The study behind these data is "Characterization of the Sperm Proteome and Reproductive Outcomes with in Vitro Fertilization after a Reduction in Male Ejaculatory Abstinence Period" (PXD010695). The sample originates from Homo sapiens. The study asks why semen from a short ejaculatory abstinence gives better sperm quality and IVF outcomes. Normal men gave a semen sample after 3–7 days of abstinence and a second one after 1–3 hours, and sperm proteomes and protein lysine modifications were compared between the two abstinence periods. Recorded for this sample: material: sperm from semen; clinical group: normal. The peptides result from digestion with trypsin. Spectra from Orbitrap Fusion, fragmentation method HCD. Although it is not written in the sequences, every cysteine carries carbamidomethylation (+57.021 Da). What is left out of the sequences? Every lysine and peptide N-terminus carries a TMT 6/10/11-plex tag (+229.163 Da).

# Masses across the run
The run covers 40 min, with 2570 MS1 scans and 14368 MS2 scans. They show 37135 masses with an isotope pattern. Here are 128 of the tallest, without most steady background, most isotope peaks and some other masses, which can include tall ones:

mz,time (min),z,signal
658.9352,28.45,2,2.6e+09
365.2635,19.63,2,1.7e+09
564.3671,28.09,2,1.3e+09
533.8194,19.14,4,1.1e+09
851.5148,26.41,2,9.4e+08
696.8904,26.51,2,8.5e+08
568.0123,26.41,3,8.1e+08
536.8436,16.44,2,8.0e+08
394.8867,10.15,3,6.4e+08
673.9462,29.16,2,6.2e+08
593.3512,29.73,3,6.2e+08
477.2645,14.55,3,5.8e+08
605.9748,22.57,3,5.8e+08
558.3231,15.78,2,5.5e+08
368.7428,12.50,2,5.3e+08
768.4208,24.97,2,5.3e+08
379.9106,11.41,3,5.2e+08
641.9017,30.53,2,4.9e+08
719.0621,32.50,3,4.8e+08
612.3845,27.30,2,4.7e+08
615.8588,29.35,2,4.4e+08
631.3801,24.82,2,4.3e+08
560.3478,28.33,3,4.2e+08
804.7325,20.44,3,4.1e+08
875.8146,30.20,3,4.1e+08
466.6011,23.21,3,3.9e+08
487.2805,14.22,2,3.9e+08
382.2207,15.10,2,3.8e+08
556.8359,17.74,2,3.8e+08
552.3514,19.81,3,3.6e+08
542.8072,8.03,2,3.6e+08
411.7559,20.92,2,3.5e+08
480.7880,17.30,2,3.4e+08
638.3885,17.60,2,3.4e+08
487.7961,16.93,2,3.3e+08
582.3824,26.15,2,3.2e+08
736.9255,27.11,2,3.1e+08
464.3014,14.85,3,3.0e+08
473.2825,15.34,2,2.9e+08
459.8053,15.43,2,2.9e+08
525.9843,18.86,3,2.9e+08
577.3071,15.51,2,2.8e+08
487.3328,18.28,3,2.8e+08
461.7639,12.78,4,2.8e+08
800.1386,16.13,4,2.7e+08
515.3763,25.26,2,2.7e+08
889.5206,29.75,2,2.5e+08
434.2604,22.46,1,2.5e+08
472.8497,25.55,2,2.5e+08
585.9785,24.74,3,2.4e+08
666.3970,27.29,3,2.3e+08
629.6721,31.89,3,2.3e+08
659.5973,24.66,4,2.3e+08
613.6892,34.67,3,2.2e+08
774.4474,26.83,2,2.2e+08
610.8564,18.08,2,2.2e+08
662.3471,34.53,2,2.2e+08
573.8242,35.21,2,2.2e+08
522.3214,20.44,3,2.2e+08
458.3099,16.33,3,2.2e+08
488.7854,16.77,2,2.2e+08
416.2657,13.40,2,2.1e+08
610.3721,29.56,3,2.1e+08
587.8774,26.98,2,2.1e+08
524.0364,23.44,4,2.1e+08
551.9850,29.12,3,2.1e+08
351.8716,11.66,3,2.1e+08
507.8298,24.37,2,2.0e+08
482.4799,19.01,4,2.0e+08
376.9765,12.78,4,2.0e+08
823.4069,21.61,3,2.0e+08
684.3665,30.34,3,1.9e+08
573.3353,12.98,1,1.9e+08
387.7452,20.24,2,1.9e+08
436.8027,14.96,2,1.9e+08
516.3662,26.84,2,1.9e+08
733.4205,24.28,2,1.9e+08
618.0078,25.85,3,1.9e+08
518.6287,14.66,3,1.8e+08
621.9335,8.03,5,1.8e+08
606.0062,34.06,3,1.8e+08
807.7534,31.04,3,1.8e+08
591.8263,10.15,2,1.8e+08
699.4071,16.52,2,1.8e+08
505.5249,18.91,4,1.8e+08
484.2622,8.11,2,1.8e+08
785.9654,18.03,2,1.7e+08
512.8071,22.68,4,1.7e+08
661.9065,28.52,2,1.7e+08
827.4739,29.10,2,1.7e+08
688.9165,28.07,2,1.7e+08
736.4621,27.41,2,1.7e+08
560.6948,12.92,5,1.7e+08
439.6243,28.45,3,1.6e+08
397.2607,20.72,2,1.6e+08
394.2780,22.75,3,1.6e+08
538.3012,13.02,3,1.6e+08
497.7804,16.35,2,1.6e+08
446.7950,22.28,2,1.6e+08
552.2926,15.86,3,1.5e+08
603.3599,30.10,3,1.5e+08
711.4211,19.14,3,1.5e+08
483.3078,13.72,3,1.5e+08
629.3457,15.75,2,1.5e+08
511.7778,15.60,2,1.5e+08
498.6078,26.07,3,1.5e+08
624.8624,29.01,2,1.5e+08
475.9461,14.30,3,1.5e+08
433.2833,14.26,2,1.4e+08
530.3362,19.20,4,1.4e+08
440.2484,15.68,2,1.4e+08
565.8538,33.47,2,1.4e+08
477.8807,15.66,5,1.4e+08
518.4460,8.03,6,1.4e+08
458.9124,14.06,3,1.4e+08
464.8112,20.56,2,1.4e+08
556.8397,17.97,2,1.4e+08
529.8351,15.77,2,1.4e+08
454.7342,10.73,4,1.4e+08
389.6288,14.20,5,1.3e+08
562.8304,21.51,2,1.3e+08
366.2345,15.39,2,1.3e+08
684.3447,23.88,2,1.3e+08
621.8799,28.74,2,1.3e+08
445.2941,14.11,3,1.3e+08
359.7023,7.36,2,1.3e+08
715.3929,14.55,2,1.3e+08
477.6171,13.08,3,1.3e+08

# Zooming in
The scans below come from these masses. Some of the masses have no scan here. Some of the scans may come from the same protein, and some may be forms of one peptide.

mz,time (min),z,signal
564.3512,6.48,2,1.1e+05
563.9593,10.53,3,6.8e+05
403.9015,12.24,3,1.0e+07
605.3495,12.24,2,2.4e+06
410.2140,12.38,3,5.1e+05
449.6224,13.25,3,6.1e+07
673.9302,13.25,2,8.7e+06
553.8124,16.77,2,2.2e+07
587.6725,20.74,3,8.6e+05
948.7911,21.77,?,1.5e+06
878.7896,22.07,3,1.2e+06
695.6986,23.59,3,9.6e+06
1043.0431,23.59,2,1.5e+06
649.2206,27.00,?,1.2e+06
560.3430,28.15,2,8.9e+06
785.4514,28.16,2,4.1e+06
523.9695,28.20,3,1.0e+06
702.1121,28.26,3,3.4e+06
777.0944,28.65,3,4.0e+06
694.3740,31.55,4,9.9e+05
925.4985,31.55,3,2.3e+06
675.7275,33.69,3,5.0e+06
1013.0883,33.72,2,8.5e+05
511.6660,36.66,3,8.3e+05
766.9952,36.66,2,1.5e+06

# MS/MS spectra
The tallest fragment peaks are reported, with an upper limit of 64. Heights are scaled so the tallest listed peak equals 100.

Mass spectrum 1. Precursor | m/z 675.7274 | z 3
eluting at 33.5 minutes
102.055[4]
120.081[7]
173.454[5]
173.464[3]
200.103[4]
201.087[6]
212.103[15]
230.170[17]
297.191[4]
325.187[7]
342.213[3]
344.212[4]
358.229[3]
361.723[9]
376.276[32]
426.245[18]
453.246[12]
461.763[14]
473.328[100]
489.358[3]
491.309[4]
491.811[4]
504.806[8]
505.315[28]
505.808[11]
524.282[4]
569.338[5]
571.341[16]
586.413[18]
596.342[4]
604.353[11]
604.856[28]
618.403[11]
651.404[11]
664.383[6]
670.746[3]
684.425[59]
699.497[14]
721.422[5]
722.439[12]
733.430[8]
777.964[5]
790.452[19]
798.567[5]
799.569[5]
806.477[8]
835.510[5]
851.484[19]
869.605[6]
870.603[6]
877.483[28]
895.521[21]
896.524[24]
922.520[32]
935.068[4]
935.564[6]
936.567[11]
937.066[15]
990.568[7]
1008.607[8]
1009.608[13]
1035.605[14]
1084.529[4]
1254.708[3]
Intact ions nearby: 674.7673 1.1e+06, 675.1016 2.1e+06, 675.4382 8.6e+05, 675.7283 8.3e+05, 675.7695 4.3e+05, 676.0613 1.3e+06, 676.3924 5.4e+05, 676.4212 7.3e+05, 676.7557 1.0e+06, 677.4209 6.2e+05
Peak annotations: y(1) 376.276; y(2) 505.315; y(3) 618.403; y(4) 733.430; y(5) 790.452; y(6) 877.483; y(7) 990.568; b(1) 344.212; b(4) 651.404; b(5) 722.439; b(6) 851.484; b(7) 922.520; b(8) 1035.605; E immonium 102.055; whole tag 230.170
Peptide call: NPPLAEALLSGDLEK (confidence 0.99)
Source protein: Protein DDI1 homolog 2 (DDI2, Q5TDH0)

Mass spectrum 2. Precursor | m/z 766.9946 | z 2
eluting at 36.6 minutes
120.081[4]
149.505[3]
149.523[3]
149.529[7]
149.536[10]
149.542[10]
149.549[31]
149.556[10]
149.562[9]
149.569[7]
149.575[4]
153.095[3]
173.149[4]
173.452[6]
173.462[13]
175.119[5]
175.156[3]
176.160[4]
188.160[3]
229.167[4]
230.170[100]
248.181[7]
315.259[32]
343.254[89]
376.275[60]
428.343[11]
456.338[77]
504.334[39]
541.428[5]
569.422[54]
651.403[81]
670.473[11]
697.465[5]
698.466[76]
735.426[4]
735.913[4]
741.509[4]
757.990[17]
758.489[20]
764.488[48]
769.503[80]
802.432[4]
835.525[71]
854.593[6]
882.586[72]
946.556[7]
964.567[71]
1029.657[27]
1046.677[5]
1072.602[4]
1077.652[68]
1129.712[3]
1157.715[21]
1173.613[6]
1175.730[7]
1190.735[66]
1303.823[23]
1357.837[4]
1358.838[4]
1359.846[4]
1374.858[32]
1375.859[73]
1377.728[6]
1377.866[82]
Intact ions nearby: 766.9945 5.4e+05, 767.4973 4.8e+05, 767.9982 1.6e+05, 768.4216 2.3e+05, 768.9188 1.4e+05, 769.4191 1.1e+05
Peak annotations: y(1) 376.275; y(2) 504.334; y(3) 651.403; y(4) 764.488; y(5) 835.525; y(6) 964.567; y(7) 1077.652; y(8) 1190.735; b(1) 343.254; b(2) 456.338; b(3) 569.422; b(4) 698.466; b(5) 769.503; b(6) 882.586; b(7) 1029.657; b(8) 1157.715; y(6)-H2O 946.556; a(1) 315.259; a(2) 428.343; a(3) 541.428; a(4) 670.473; a(5) 741.509; a(6) 854.593; a(8) 1129.712; p-H2O^2+ 757.990; p-NH3^2+ 758.489; F immonium 120.081; whole tag 230.170
Peptide call: LLLEAIFQK (confidence 0.99)
Source protein: EF-hand calcium-binding domain-containing protein 5 (EFCAB5, A4FU69)

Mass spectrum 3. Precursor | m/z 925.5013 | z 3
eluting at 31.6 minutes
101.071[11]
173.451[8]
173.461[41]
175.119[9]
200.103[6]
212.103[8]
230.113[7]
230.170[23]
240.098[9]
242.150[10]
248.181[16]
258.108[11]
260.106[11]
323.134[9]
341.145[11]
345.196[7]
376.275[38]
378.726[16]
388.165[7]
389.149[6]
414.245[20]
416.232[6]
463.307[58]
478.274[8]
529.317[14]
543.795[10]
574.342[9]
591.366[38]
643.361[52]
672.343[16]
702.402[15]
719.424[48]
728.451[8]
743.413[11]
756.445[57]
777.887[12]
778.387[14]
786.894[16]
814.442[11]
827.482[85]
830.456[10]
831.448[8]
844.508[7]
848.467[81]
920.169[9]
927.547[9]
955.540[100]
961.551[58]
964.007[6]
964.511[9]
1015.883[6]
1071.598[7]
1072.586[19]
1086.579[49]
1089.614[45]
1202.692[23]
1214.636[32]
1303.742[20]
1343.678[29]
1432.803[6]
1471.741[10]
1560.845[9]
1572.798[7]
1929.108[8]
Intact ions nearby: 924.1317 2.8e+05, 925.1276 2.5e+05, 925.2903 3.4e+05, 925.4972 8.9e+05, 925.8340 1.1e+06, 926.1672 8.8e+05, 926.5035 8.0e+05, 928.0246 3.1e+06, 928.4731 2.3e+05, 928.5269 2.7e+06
Peak annotations: y(1) 376.275; y(2) 463.307; y(3) 591.366; y(4) 719.424; y(5) 848.467; y(6) 961.551; y(7) 1089.614; y(8) 1202.692; y(9) 1303.742; y(11) 1560.845; b(1) 345.196; b(2) 416.232; b(3) 529.317; b(4) 643.361; b(5) 756.445; b(6) 827.482; b(7) 955.540; b(8) 1086.579; b(9) 1214.636; b(10) 1343.678; b(11) 1471.741; b(12) 1572.798; y(3)-NH3 574.342; y(4)-NH3 702.402; y(5)-H2O 830.456; y(5)-NH3 831.448; y(7)-H2O 1071.598; y(7)-NH3 1072.586; a(5) 728.451; a(7) 927.547; int. AQ 200.103; int. QT-H2O 212.103; int. QT 230.113; int. QE-H2O 240.098; int. LQ 242.150; int. QE 258.108; int. QM 260.106; int. QMQ 388.165; int. MQE 389.149; Q immonium 101.071; whole tag 230.170
Peptide call: DALNLAQMQEQTLQLEQQSK (confidence 0.99)
Source protein: ATPase family AAA domain-containing protein 3A (ATAD3A, Q9NVI7) (or a close relative)

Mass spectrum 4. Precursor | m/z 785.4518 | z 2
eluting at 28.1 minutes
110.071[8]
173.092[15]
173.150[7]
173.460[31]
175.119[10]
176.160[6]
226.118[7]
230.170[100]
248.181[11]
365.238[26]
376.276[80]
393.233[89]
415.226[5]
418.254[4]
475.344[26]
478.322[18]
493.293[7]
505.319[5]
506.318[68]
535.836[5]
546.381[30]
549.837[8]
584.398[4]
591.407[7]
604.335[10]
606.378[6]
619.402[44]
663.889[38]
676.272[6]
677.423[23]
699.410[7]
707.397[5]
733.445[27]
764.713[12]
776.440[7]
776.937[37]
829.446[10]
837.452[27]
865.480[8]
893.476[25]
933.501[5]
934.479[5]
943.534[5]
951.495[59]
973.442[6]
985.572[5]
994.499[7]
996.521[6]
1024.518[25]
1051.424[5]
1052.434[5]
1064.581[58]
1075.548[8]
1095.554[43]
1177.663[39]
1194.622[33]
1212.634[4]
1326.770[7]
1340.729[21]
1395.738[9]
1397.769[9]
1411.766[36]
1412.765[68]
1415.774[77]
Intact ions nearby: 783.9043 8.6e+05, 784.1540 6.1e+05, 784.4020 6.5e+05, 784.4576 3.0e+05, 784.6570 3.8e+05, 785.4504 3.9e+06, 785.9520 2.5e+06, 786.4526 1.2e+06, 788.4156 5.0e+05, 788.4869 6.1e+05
Peak annotations: y(1) 376.276; y(2) 475.344; y(3) 546.381; y(4) 677.423; y(5) 837.452; y(6) 951.495; y(7) 1064.581; y(8) 1177.663; b(1) 393.233; b(2) 506.318; b(3) 619.402; b(4) 733.445; b(5) 893.476; b(6) 1024.518; b(7) 1095.554; b(8) 1194.622; a(1) 365.238; a(2) 478.322; a(3) 591.407; a(5) 865.480; a(6) 996.521; p-H2O^2+ 776.440; p-NH3^2+ 776.937; whole tag 230.170
Peptide call: YILNCMAVK (confidence 0.99)
Source protein: EF-hand calcium-binding domain-containing protein 6 (EFCAB6, Q5THR3)

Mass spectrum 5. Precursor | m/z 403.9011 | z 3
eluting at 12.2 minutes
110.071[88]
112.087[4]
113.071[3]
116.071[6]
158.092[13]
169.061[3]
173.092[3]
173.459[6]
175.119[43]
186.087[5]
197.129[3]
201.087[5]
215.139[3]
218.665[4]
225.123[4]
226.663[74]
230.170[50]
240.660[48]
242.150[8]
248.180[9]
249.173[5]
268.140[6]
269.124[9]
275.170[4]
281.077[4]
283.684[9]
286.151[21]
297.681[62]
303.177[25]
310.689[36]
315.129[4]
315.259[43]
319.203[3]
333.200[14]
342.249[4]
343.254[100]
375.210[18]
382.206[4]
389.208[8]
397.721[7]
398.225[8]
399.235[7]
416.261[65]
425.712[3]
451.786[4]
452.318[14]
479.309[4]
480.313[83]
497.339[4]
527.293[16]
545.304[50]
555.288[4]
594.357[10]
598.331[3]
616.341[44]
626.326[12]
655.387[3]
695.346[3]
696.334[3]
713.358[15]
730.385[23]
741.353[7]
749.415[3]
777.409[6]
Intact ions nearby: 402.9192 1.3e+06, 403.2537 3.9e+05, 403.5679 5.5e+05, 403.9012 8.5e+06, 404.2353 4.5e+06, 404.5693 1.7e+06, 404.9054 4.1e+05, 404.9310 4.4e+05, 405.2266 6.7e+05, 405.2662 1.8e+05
Peak annotations: y(1) 175.119; y(2) 303.177; y(3) 416.261; y(4) 545.304; y(5) 616.341; y(6) 730.385; b(1) 343.254; b(2) 480.313; b(2)^2+ 240.660; b(3) 594.357; b(3)^2+ 297.681; b(4)^2+ 333.200; b(5)^2+ 397.721; y(1)-NH3 158.092; y(2)-NH3 286.151; y(3)-NH3 399.235; y(4)-H2O 527.293; y(5)-H2O 598.331; y(6)-NH3 713.358; y(7)-NH3^2+ 425.712; b(5)-NH3 777.409; b(5)-NH3^2+ 389.208; a(1) 315.259; a(2) 452.318; p-NH3^3+ 398.225; int. AE-CO 173.092; int. NA 186.087; int. AE 201.087; int. LQ 242.150; int. NAE 315.129; H immonium 110.071; R-NH3 immonium 112.087; whole tag 230.170
Peptide call: IHNAELQR (confidence 0.99)
Source protein: Aspartate--tRNA ligase, mitochondrial (DARS2, Q6PI48)

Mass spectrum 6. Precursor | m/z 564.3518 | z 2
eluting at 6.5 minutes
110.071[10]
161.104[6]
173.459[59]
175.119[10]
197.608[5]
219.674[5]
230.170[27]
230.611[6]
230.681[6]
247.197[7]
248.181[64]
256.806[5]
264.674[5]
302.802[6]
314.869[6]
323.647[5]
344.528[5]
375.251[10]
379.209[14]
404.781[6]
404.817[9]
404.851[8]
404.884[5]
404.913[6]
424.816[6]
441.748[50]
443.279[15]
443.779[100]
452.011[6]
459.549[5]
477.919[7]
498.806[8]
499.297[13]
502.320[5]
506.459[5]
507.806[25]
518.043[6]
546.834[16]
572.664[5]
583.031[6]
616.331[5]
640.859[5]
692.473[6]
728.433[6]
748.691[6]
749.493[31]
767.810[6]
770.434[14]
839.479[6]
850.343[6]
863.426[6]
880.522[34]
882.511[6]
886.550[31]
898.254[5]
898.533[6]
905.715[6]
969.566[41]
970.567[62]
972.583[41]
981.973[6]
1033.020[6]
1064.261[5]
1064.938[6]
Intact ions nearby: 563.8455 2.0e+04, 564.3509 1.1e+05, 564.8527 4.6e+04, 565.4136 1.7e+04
Peak annotations: -
Peptide call: unassigned

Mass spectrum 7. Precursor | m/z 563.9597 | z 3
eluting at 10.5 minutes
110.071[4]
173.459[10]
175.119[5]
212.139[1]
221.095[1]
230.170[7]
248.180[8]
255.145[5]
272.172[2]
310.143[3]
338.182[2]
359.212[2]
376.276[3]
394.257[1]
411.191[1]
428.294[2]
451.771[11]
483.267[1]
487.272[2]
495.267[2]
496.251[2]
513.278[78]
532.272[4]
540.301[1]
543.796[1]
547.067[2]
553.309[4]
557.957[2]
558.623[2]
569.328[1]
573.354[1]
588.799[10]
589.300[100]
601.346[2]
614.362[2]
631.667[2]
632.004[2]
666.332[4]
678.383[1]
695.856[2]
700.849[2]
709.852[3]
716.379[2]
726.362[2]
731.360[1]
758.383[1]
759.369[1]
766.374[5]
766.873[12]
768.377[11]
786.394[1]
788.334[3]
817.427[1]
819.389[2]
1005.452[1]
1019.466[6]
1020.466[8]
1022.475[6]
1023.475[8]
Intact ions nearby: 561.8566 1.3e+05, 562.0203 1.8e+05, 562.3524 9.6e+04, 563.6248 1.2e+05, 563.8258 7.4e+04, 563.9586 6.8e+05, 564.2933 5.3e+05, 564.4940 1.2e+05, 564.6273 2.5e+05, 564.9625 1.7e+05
Peak annotations: y(1) 175.119; y(2) 272.172; y(5) 513.278; y(7) 788.334; b(1) 359.212; b(3)^2+ 394.257; b(4)^2+ 451.771; b(6)^2+ 589.300; b(8)^2+ 666.332; b(9)^2+ 709.852; b(10)^2+ 758.383; y(2)-NH3 255.145; y(5)-H2O 495.267; y(5)-NH3 496.251; b(9)-H2O^2+ 700.849; p-H2O^3+ 557.957; whole tag 230.170
Peptide call: EAKDCDPGSPR (confidence 0.99)
Source protein: Vigilin (HDLBP, Q00341)

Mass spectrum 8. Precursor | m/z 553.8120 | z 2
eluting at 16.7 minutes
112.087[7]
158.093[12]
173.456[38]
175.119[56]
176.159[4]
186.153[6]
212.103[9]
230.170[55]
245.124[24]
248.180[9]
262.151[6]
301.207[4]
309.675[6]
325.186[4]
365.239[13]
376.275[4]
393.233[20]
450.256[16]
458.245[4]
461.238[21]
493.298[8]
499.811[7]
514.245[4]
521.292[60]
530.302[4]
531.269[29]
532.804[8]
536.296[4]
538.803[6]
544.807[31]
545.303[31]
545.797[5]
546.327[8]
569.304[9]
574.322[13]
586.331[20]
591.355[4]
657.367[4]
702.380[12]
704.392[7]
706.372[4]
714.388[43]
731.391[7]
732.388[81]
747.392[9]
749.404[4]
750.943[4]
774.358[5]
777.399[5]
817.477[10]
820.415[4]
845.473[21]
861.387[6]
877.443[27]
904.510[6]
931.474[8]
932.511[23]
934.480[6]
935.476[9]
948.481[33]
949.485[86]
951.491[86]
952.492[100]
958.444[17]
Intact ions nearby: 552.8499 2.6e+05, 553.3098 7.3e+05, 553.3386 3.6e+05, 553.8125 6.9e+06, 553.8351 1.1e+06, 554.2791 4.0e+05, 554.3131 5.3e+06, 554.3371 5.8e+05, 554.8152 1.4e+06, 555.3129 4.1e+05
Peak annotations: y(1) 175.119; y(2) 262.151; y(5) 586.331; y(6) 657.367; y(7) 714.388; b(1) 393.233; b(2) 450.256; b(3) 521.292; b(5) 732.388; b(6) 845.473; b(7) 932.511; y(1)-NH3 158.093; y(2)-NH3 245.124; y(5)-NH3 569.304; a(1) 365.239; a(3) 493.298; a(5) 704.392; a(6) 817.477; a(7) 904.510; p-H2O^2+ 544.807; p-NH3^2+ 545.303; int. PNL 325.186; R-NH3 immonium 112.087; whole tag 230.170
Peptide call: YGAPNLSR (confidence 0.99)
Source protein: DPY30 domain-containing protein 1 (DYDC1, Q8WWB3)

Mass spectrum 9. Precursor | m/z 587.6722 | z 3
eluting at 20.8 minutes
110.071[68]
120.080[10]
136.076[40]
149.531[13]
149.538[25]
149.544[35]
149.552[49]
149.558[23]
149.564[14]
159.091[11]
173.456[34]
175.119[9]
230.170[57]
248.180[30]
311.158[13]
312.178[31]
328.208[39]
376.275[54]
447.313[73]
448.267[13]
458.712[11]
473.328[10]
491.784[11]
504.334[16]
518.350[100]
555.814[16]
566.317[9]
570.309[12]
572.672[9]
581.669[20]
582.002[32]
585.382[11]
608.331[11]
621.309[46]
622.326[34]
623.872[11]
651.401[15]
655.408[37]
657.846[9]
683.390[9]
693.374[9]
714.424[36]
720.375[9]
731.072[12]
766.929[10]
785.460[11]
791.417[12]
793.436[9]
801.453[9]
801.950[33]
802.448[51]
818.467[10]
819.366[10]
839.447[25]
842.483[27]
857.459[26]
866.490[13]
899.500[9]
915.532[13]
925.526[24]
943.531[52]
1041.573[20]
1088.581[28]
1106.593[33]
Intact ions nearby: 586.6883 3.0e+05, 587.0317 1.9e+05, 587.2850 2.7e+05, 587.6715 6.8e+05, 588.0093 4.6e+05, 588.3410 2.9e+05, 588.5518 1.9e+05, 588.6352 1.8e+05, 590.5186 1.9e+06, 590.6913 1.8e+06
Peak annotations: y(1) 376.275; y(2) 447.313; y(3) 518.350; y(4) 655.408; y(4)^2+ 328.208; y(5) 818.467; b(3) 585.382; b(4) 714.424; b(5) 785.460; b(6) 842.483; b(7) 943.531; b(8) 1106.593; b(9)^2+ 622.326; b(10)^2+ 657.846; b(11)^2+ 693.374; y(5)-NH3 801.453; b(7)-H2O 925.526; b(8)-H2O 1088.581; a(7) 915.532; p-H2O^3+ 581.669; H immonium 110.071; Y immonium 136.076; whole tag 230.170; p-H2O^3+ M+1 582.002
Peptide call: ELLEAGTYHAAK (confidence 0.99)
Source protein: Adenosine deaminase domain-containing protein 1 (ADAD1, Q96M93)

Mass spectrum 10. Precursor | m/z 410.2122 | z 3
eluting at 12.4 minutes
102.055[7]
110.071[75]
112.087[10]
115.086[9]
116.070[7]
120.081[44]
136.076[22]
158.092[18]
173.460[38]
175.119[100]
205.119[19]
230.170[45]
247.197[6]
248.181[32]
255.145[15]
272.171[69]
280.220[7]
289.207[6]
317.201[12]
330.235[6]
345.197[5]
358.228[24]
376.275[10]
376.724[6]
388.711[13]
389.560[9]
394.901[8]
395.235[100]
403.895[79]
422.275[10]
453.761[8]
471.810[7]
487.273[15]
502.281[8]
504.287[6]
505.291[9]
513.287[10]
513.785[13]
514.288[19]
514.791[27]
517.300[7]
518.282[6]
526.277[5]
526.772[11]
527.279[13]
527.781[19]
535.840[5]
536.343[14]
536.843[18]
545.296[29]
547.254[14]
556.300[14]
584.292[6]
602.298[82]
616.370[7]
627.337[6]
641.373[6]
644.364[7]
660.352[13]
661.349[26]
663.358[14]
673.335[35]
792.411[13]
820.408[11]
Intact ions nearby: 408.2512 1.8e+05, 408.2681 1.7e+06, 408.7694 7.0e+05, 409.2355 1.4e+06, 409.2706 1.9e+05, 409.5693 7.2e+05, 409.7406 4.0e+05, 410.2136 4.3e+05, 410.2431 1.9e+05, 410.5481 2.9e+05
Peak annotations: y(1) 175.119; y(2) 272.171; y(3)^2+ 205.119; y(4) 556.300; y(5) 627.337; b(1) 358.228; b(2) 487.273; b(3) 602.298; b(4) 673.335; b(5) 820.408; y(1)-NH3 158.092; y(2)-NH3 255.145; b(3)-H2O 584.292; a(1) 330.235; a(5) 792.411; E immonium 102.055; H immonium 110.071; R-NH3 immonium 112.087; F immonium 120.081; whole tag 230.170
Peptide call: QEDAFHPR (confidence 0.90)
Source protein: Partitioning defective 3 homolog (PARD3, Q8TEW0)

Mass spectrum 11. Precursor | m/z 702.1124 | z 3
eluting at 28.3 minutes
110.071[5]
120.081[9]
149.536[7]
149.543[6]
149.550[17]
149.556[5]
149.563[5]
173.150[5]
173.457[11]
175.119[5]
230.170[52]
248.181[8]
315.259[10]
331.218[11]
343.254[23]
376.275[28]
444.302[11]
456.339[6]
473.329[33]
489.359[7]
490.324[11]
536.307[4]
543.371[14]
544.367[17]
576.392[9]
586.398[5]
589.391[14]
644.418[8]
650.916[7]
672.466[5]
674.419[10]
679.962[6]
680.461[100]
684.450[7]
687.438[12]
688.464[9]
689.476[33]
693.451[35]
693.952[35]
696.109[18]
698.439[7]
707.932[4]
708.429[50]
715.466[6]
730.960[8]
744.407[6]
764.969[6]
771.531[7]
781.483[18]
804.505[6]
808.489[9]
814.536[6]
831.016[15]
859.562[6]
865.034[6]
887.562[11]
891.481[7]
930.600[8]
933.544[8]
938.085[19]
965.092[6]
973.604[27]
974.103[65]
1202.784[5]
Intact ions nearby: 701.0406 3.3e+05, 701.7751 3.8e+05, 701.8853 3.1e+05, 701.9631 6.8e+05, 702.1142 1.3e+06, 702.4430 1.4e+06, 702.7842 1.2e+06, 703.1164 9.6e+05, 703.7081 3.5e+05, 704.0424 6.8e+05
Peak annotations: y(1) 376.275; y(2) 489.359; y(3) 576.392; y(4) 689.476; y(5) 804.505; y(6) 933.544; y(8)^2+ 674.419; y(9)^2+ 730.960; y(10)^2+ 781.483; y(11)^2+ 831.016; y(12)^2+ 887.562; b(1) 331.218; b(2) 444.302; b(3) 543.371; b(4) 644.418; b(7)^2+ 586.398; b(8)^2+ 650.916; b(9)^2+ 708.429; b(10)^2+ 764.969; b(11)^2+ 808.489; b(12)^2+ 865.034; p-H2O^3+ 696.109; whole tag 230.170
Peptide call: TLVTLGKEDLSIK (confidence 0.99)
Source protein: [Pyruvate dehydrogenase (acetyl-transferring)] kinase isozyme 3, mitochondrial (PDK3, Q15120)

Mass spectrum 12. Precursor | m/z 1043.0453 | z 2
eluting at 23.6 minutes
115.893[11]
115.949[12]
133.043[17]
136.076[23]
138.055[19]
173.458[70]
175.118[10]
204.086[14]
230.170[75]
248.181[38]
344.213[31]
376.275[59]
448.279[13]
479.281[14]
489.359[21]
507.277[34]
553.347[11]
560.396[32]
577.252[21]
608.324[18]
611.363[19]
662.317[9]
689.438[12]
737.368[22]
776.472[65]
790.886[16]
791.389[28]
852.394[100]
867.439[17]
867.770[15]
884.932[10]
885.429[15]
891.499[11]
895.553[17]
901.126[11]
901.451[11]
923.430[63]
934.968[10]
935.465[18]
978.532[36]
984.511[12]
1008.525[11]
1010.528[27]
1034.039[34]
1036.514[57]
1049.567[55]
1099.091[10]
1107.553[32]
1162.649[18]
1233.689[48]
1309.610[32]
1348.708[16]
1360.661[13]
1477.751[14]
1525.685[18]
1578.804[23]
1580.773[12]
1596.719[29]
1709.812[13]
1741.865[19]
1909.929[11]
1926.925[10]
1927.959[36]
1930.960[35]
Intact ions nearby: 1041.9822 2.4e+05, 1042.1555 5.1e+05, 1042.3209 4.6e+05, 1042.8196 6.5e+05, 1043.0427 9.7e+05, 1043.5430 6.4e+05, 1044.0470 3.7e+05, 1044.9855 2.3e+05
Peak annotations: y(1) 376.275; y(2) 489.359; y(3) 560.396; y(4) 689.438; y(5) 776.472; y(6) 891.499; y(7) 978.532; y(8) 1049.567; y(9) 1162.649; y(10) 1233.689; y(11) 1348.708; y(12) 1477.751; y(13) 1578.804; y(14) 1741.865; b(1) 344.213; b(2) 507.277; b(3) 608.324; b(4) 737.368; b(5) 852.394; b(6) 923.430; b(7) 1036.514; b(8) 1107.553; b(10) 1309.610; b(12) 1525.685; b(13) 1596.719; b(14) 1709.812; a(2) 479.281; a(7) 1008.525; p-H2O^2+ 1034.039; Y immonium 136.076; whole tag 230.170
Peptide call: NYTEDAIASDSEAIK (confidence 0.99)
Source protein: Proteasome subunit alpha-type 8 (PSMA8, Q8TAA3)

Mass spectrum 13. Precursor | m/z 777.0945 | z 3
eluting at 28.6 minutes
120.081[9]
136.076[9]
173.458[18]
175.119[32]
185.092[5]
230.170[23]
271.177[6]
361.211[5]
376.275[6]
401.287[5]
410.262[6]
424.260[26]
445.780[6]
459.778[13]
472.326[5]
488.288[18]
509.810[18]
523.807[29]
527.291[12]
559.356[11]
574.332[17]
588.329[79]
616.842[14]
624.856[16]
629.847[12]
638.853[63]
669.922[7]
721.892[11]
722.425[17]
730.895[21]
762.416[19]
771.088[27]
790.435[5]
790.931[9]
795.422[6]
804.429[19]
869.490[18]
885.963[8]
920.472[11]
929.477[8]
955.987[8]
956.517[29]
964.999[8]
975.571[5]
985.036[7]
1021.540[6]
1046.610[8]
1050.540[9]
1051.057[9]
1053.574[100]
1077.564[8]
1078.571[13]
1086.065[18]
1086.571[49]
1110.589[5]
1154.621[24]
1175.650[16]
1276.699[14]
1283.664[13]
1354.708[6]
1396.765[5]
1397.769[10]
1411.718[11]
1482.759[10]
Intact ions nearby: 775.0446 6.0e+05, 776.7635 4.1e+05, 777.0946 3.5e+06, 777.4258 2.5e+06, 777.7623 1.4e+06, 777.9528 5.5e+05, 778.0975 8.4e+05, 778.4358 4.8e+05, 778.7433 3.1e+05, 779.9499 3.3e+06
Peak annotations: y(1) 175.119; y(3) 401.287; y(4) 472.326; y(5) 559.356; y(6) 722.425; y(7) 869.490; y(8) 956.517; y(9) 1053.574; y(9)^2+ 527.291; y(10) 1154.621; y(11) 1283.664; y(12) 1354.708; y(13) 1411.718; y(14) 1482.759; y(16)^2+ 985.036; b(1) 361.211; b(3)^2+ 424.260; b(4)^2+ 459.778; b(5) 975.571; b(5)^2+ 488.288; b(6) 1046.610; b(6)^2+ 523.807; b(7) 1175.650; b(7)^2+ 588.329; b(8) 1276.699; b(8)^2+ 638.853; b(10)^2+ 730.895; b(11)^2+ 804.429; b(12)^2+ 885.963; b(13)^2+ 929.477; b(14)^2+ 964.999; b(15)^2+ 1021.540; y(2)-NH3 271.177; b(8)-H2O^2+ 629.847; b(10)-H2O^2+ 721.892; b(11)-H2O^2+ 795.422; b(13)-H2O^2+ 920.472; b(14)-H2O^2+ 955.987; p-H2O^3+ 771.088; int. PS 185.092; F immonium 120.081; Y immonium 136.076; whole tag 230.170
Peptide call: MKEAGAETPSFYSALLR (confidence 0.99)
Source protein: EF-hand calcium-binding domain-containing protein 6 (EFCAB6, Q5THR3)

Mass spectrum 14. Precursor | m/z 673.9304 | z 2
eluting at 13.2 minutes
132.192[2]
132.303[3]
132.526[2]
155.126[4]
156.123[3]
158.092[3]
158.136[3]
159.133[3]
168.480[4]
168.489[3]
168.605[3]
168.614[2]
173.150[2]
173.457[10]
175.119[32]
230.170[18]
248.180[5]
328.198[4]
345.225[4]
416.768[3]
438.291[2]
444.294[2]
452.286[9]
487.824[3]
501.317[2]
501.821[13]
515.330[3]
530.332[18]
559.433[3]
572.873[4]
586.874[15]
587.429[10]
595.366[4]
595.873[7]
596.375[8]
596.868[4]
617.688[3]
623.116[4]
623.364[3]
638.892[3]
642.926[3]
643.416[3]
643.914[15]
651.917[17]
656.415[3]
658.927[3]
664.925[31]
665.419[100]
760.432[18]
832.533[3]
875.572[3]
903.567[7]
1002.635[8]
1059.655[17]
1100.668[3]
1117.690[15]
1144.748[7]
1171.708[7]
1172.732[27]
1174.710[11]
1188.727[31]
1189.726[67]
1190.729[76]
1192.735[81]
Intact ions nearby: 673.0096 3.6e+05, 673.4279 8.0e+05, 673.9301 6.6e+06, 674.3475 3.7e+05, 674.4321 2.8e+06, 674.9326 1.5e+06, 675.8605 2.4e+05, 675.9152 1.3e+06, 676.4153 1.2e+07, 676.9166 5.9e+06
Peak annotations: y(1) 175.119; y(3) 345.225; y(4) 444.294; y(5) 515.330; y(8) 760.432; b(1) 587.429; b(4) 832.533; b(4)^2+ 416.768; b(5) 903.567; b(5)^2+ 452.286; b(6) 1002.635; b(6)^2+ 501.821; b(7) 1059.655; b(7)^2+ 530.332; b(8) 1172.732; b(8)^2+ 586.874; y(1)-NH3 158.092; y(3)-NH3 328.198; a(1) 559.433; a(5) 875.572; a(8) 1144.748; p-H2O^2+ 664.925; p-NH3^2+ 665.419; whole tag 230.170
Peptide call: KGSTAVGIR (confidence 0.99)
Source protein: Proteasome subunit alpha-type 8 (PSMA8, Q8TAA3)

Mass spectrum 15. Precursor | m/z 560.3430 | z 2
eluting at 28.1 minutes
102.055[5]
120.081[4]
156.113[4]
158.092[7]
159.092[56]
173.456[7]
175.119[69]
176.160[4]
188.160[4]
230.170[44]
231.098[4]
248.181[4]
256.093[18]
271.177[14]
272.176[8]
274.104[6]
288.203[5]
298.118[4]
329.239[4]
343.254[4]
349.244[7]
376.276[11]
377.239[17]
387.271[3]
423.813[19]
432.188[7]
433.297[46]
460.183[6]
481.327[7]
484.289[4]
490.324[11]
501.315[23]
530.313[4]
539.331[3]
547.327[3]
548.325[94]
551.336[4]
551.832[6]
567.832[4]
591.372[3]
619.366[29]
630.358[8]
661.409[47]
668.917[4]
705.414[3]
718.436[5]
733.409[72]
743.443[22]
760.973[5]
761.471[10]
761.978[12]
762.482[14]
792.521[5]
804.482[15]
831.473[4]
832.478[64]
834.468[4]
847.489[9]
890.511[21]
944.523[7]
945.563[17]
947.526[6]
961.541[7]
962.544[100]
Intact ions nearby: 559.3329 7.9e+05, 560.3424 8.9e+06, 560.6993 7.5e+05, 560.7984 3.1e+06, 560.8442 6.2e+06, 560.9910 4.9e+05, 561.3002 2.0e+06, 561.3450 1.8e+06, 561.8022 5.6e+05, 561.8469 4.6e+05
Peak annotations: y(1) 175.119; y(2) 288.203; y(3) 387.271; y(6) 743.443; b(1) 377.239; b(4) 733.409; b(5) 832.478; b(6) 945.563; y(1)-NH3 158.092; y(2)-NH3 271.177; a(1) 349.244; a(4) 705.414; a(5) 804.482; p-H2O^2+ 551.336; p-NH3^2+ 551.832; F immonium 120.081; whole tag 230.170
Peptide call: FQDLVLR (confidence 0.30); alternatively FVLENLR (confidence 0.10)
The evidence is split between these peptides.
Source protein: Dual specificity tyrosine-phosphorylation-regulated kinase 1B (DYRK1B, Q9Y463), if the peptide is right

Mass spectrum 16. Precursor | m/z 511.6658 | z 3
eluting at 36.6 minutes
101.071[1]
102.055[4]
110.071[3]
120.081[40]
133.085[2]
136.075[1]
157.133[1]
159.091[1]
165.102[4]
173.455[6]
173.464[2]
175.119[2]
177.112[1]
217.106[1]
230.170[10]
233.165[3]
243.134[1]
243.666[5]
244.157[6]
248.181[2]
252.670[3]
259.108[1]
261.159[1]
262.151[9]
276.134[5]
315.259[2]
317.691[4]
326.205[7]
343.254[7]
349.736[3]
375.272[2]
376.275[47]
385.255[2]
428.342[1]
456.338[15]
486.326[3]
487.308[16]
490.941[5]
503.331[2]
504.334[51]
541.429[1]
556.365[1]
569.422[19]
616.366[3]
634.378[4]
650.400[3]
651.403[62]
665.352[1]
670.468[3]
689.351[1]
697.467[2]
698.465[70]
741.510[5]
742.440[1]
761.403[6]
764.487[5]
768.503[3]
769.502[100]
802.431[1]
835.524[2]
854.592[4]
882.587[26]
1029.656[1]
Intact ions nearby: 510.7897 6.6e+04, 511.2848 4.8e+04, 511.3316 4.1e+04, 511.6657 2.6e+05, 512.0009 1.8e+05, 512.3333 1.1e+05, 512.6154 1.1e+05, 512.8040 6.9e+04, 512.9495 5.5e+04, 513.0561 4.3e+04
The same neutral mass as scan 2, at another charge and at about the same time. Recurring here: that scan's b(5), b(6), b(7), y(1), y(2), y(3), y(4) and y(5).
Peak annotations: y(1) 376.275; y(2) 504.334; y(2)^2+ 252.670; y(3) 651.403; y(3)^2+ 326.205; y(4) 764.487; y(5) 835.524; b(1) 343.254; b(2) 456.338; b(3) 569.422; b(4) 698.465; b(5) 769.502; b(6) 882.587; b(7) 1029.656; y(2)-H2O 486.326; y(2)-NH3 487.308; y(2)-NH3^2+ 244.157; y(3)-NH3 634.378; y(3)-NH3^2+ 317.691; a(1) 315.259; a(2) 428.342; a(3) 541.429; a(4) 670.468; a(5) 741.510; a(6) 854.592; int. IF-CO 233.165; int. LE 243.134; int. IF 261.159; int. FQ 276.134; Q immonium 101.071; E immonium 102.055; F immonium 120.081; whole tag 230.170
Peptide call: LLLEAIFQK (confidence 0.99)
Source protein: EF-hand calcium-binding domain-containing protein 5 (EFCAB5, A4FU69)

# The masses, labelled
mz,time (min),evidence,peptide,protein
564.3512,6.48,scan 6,unknown,-
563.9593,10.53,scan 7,EAKDCDPGSPR,HDLBP
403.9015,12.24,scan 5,IHNAELQR,DARS2
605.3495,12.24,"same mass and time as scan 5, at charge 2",IHNAELQR,DARS2
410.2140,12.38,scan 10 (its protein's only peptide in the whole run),QEDAFHPR,PARD3 (rests on one peptide)
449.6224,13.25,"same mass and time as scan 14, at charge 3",KGSTAVGIR,PSMA8
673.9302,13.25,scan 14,KGSTAVGIR,PSMA8
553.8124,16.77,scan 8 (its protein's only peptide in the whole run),YGAPNLSR,DYDC1 (rests on one peptide)
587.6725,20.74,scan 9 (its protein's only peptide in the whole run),ELLEAGTYHAAK,ADAD1 (rests on one peptide)
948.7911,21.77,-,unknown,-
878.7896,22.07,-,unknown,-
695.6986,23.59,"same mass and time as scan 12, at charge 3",NYTEDAIASDSEAIK,PSMA8
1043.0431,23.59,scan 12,NYTEDAIASDSEAIK,PSMA8
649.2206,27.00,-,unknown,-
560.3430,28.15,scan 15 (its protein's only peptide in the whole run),FQDLVLR (only a guess),"DYRK1B, if the peptide is right (rests on one peptide)"
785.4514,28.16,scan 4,YILNCMAVK,EFCAB6
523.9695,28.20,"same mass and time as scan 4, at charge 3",YILNCMAVK,EFCAB6
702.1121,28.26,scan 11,TLVTLGKEDLSIK,PDK3
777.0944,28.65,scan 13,MKEAGAETPSFYSALLR,EFCAB6
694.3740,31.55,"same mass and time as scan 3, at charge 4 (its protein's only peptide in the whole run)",DALNLAQMQEQTLQLEQQSK,ATAD3A (or a close relative) (rests on one peptide)
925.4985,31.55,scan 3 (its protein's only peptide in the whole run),DALNLAQMQEQTLQLEQQSK,ATAD3A (or a close relative) (rests on one peptide)
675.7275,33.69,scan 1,NPPLAEALLSGDLEK,DDI2
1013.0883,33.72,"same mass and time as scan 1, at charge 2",NPPLAEALLSGDLEK,DDI2
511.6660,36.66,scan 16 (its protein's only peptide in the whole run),LLLEAIFQK,EFCAB5 (rests on one peptide)
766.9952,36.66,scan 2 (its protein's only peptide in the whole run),LLLEAIFQK,EFCAB5 (rests on one peptide)

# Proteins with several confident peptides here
- Scans 4 and 13: 2 peptides of EF-hand calcium-binding domain-containing protein 6 (EFCAB6, Q5THR3). These scans cover residues 430-438 and 1411-1427 of its 1501 residues.
- Scans 12 and 14: 2 peptides of Proteasome subunit alpha-type 8 (PSMA8, Q8TAA3). These scans cover residues 30-38 and 183-197 of its 256 residues.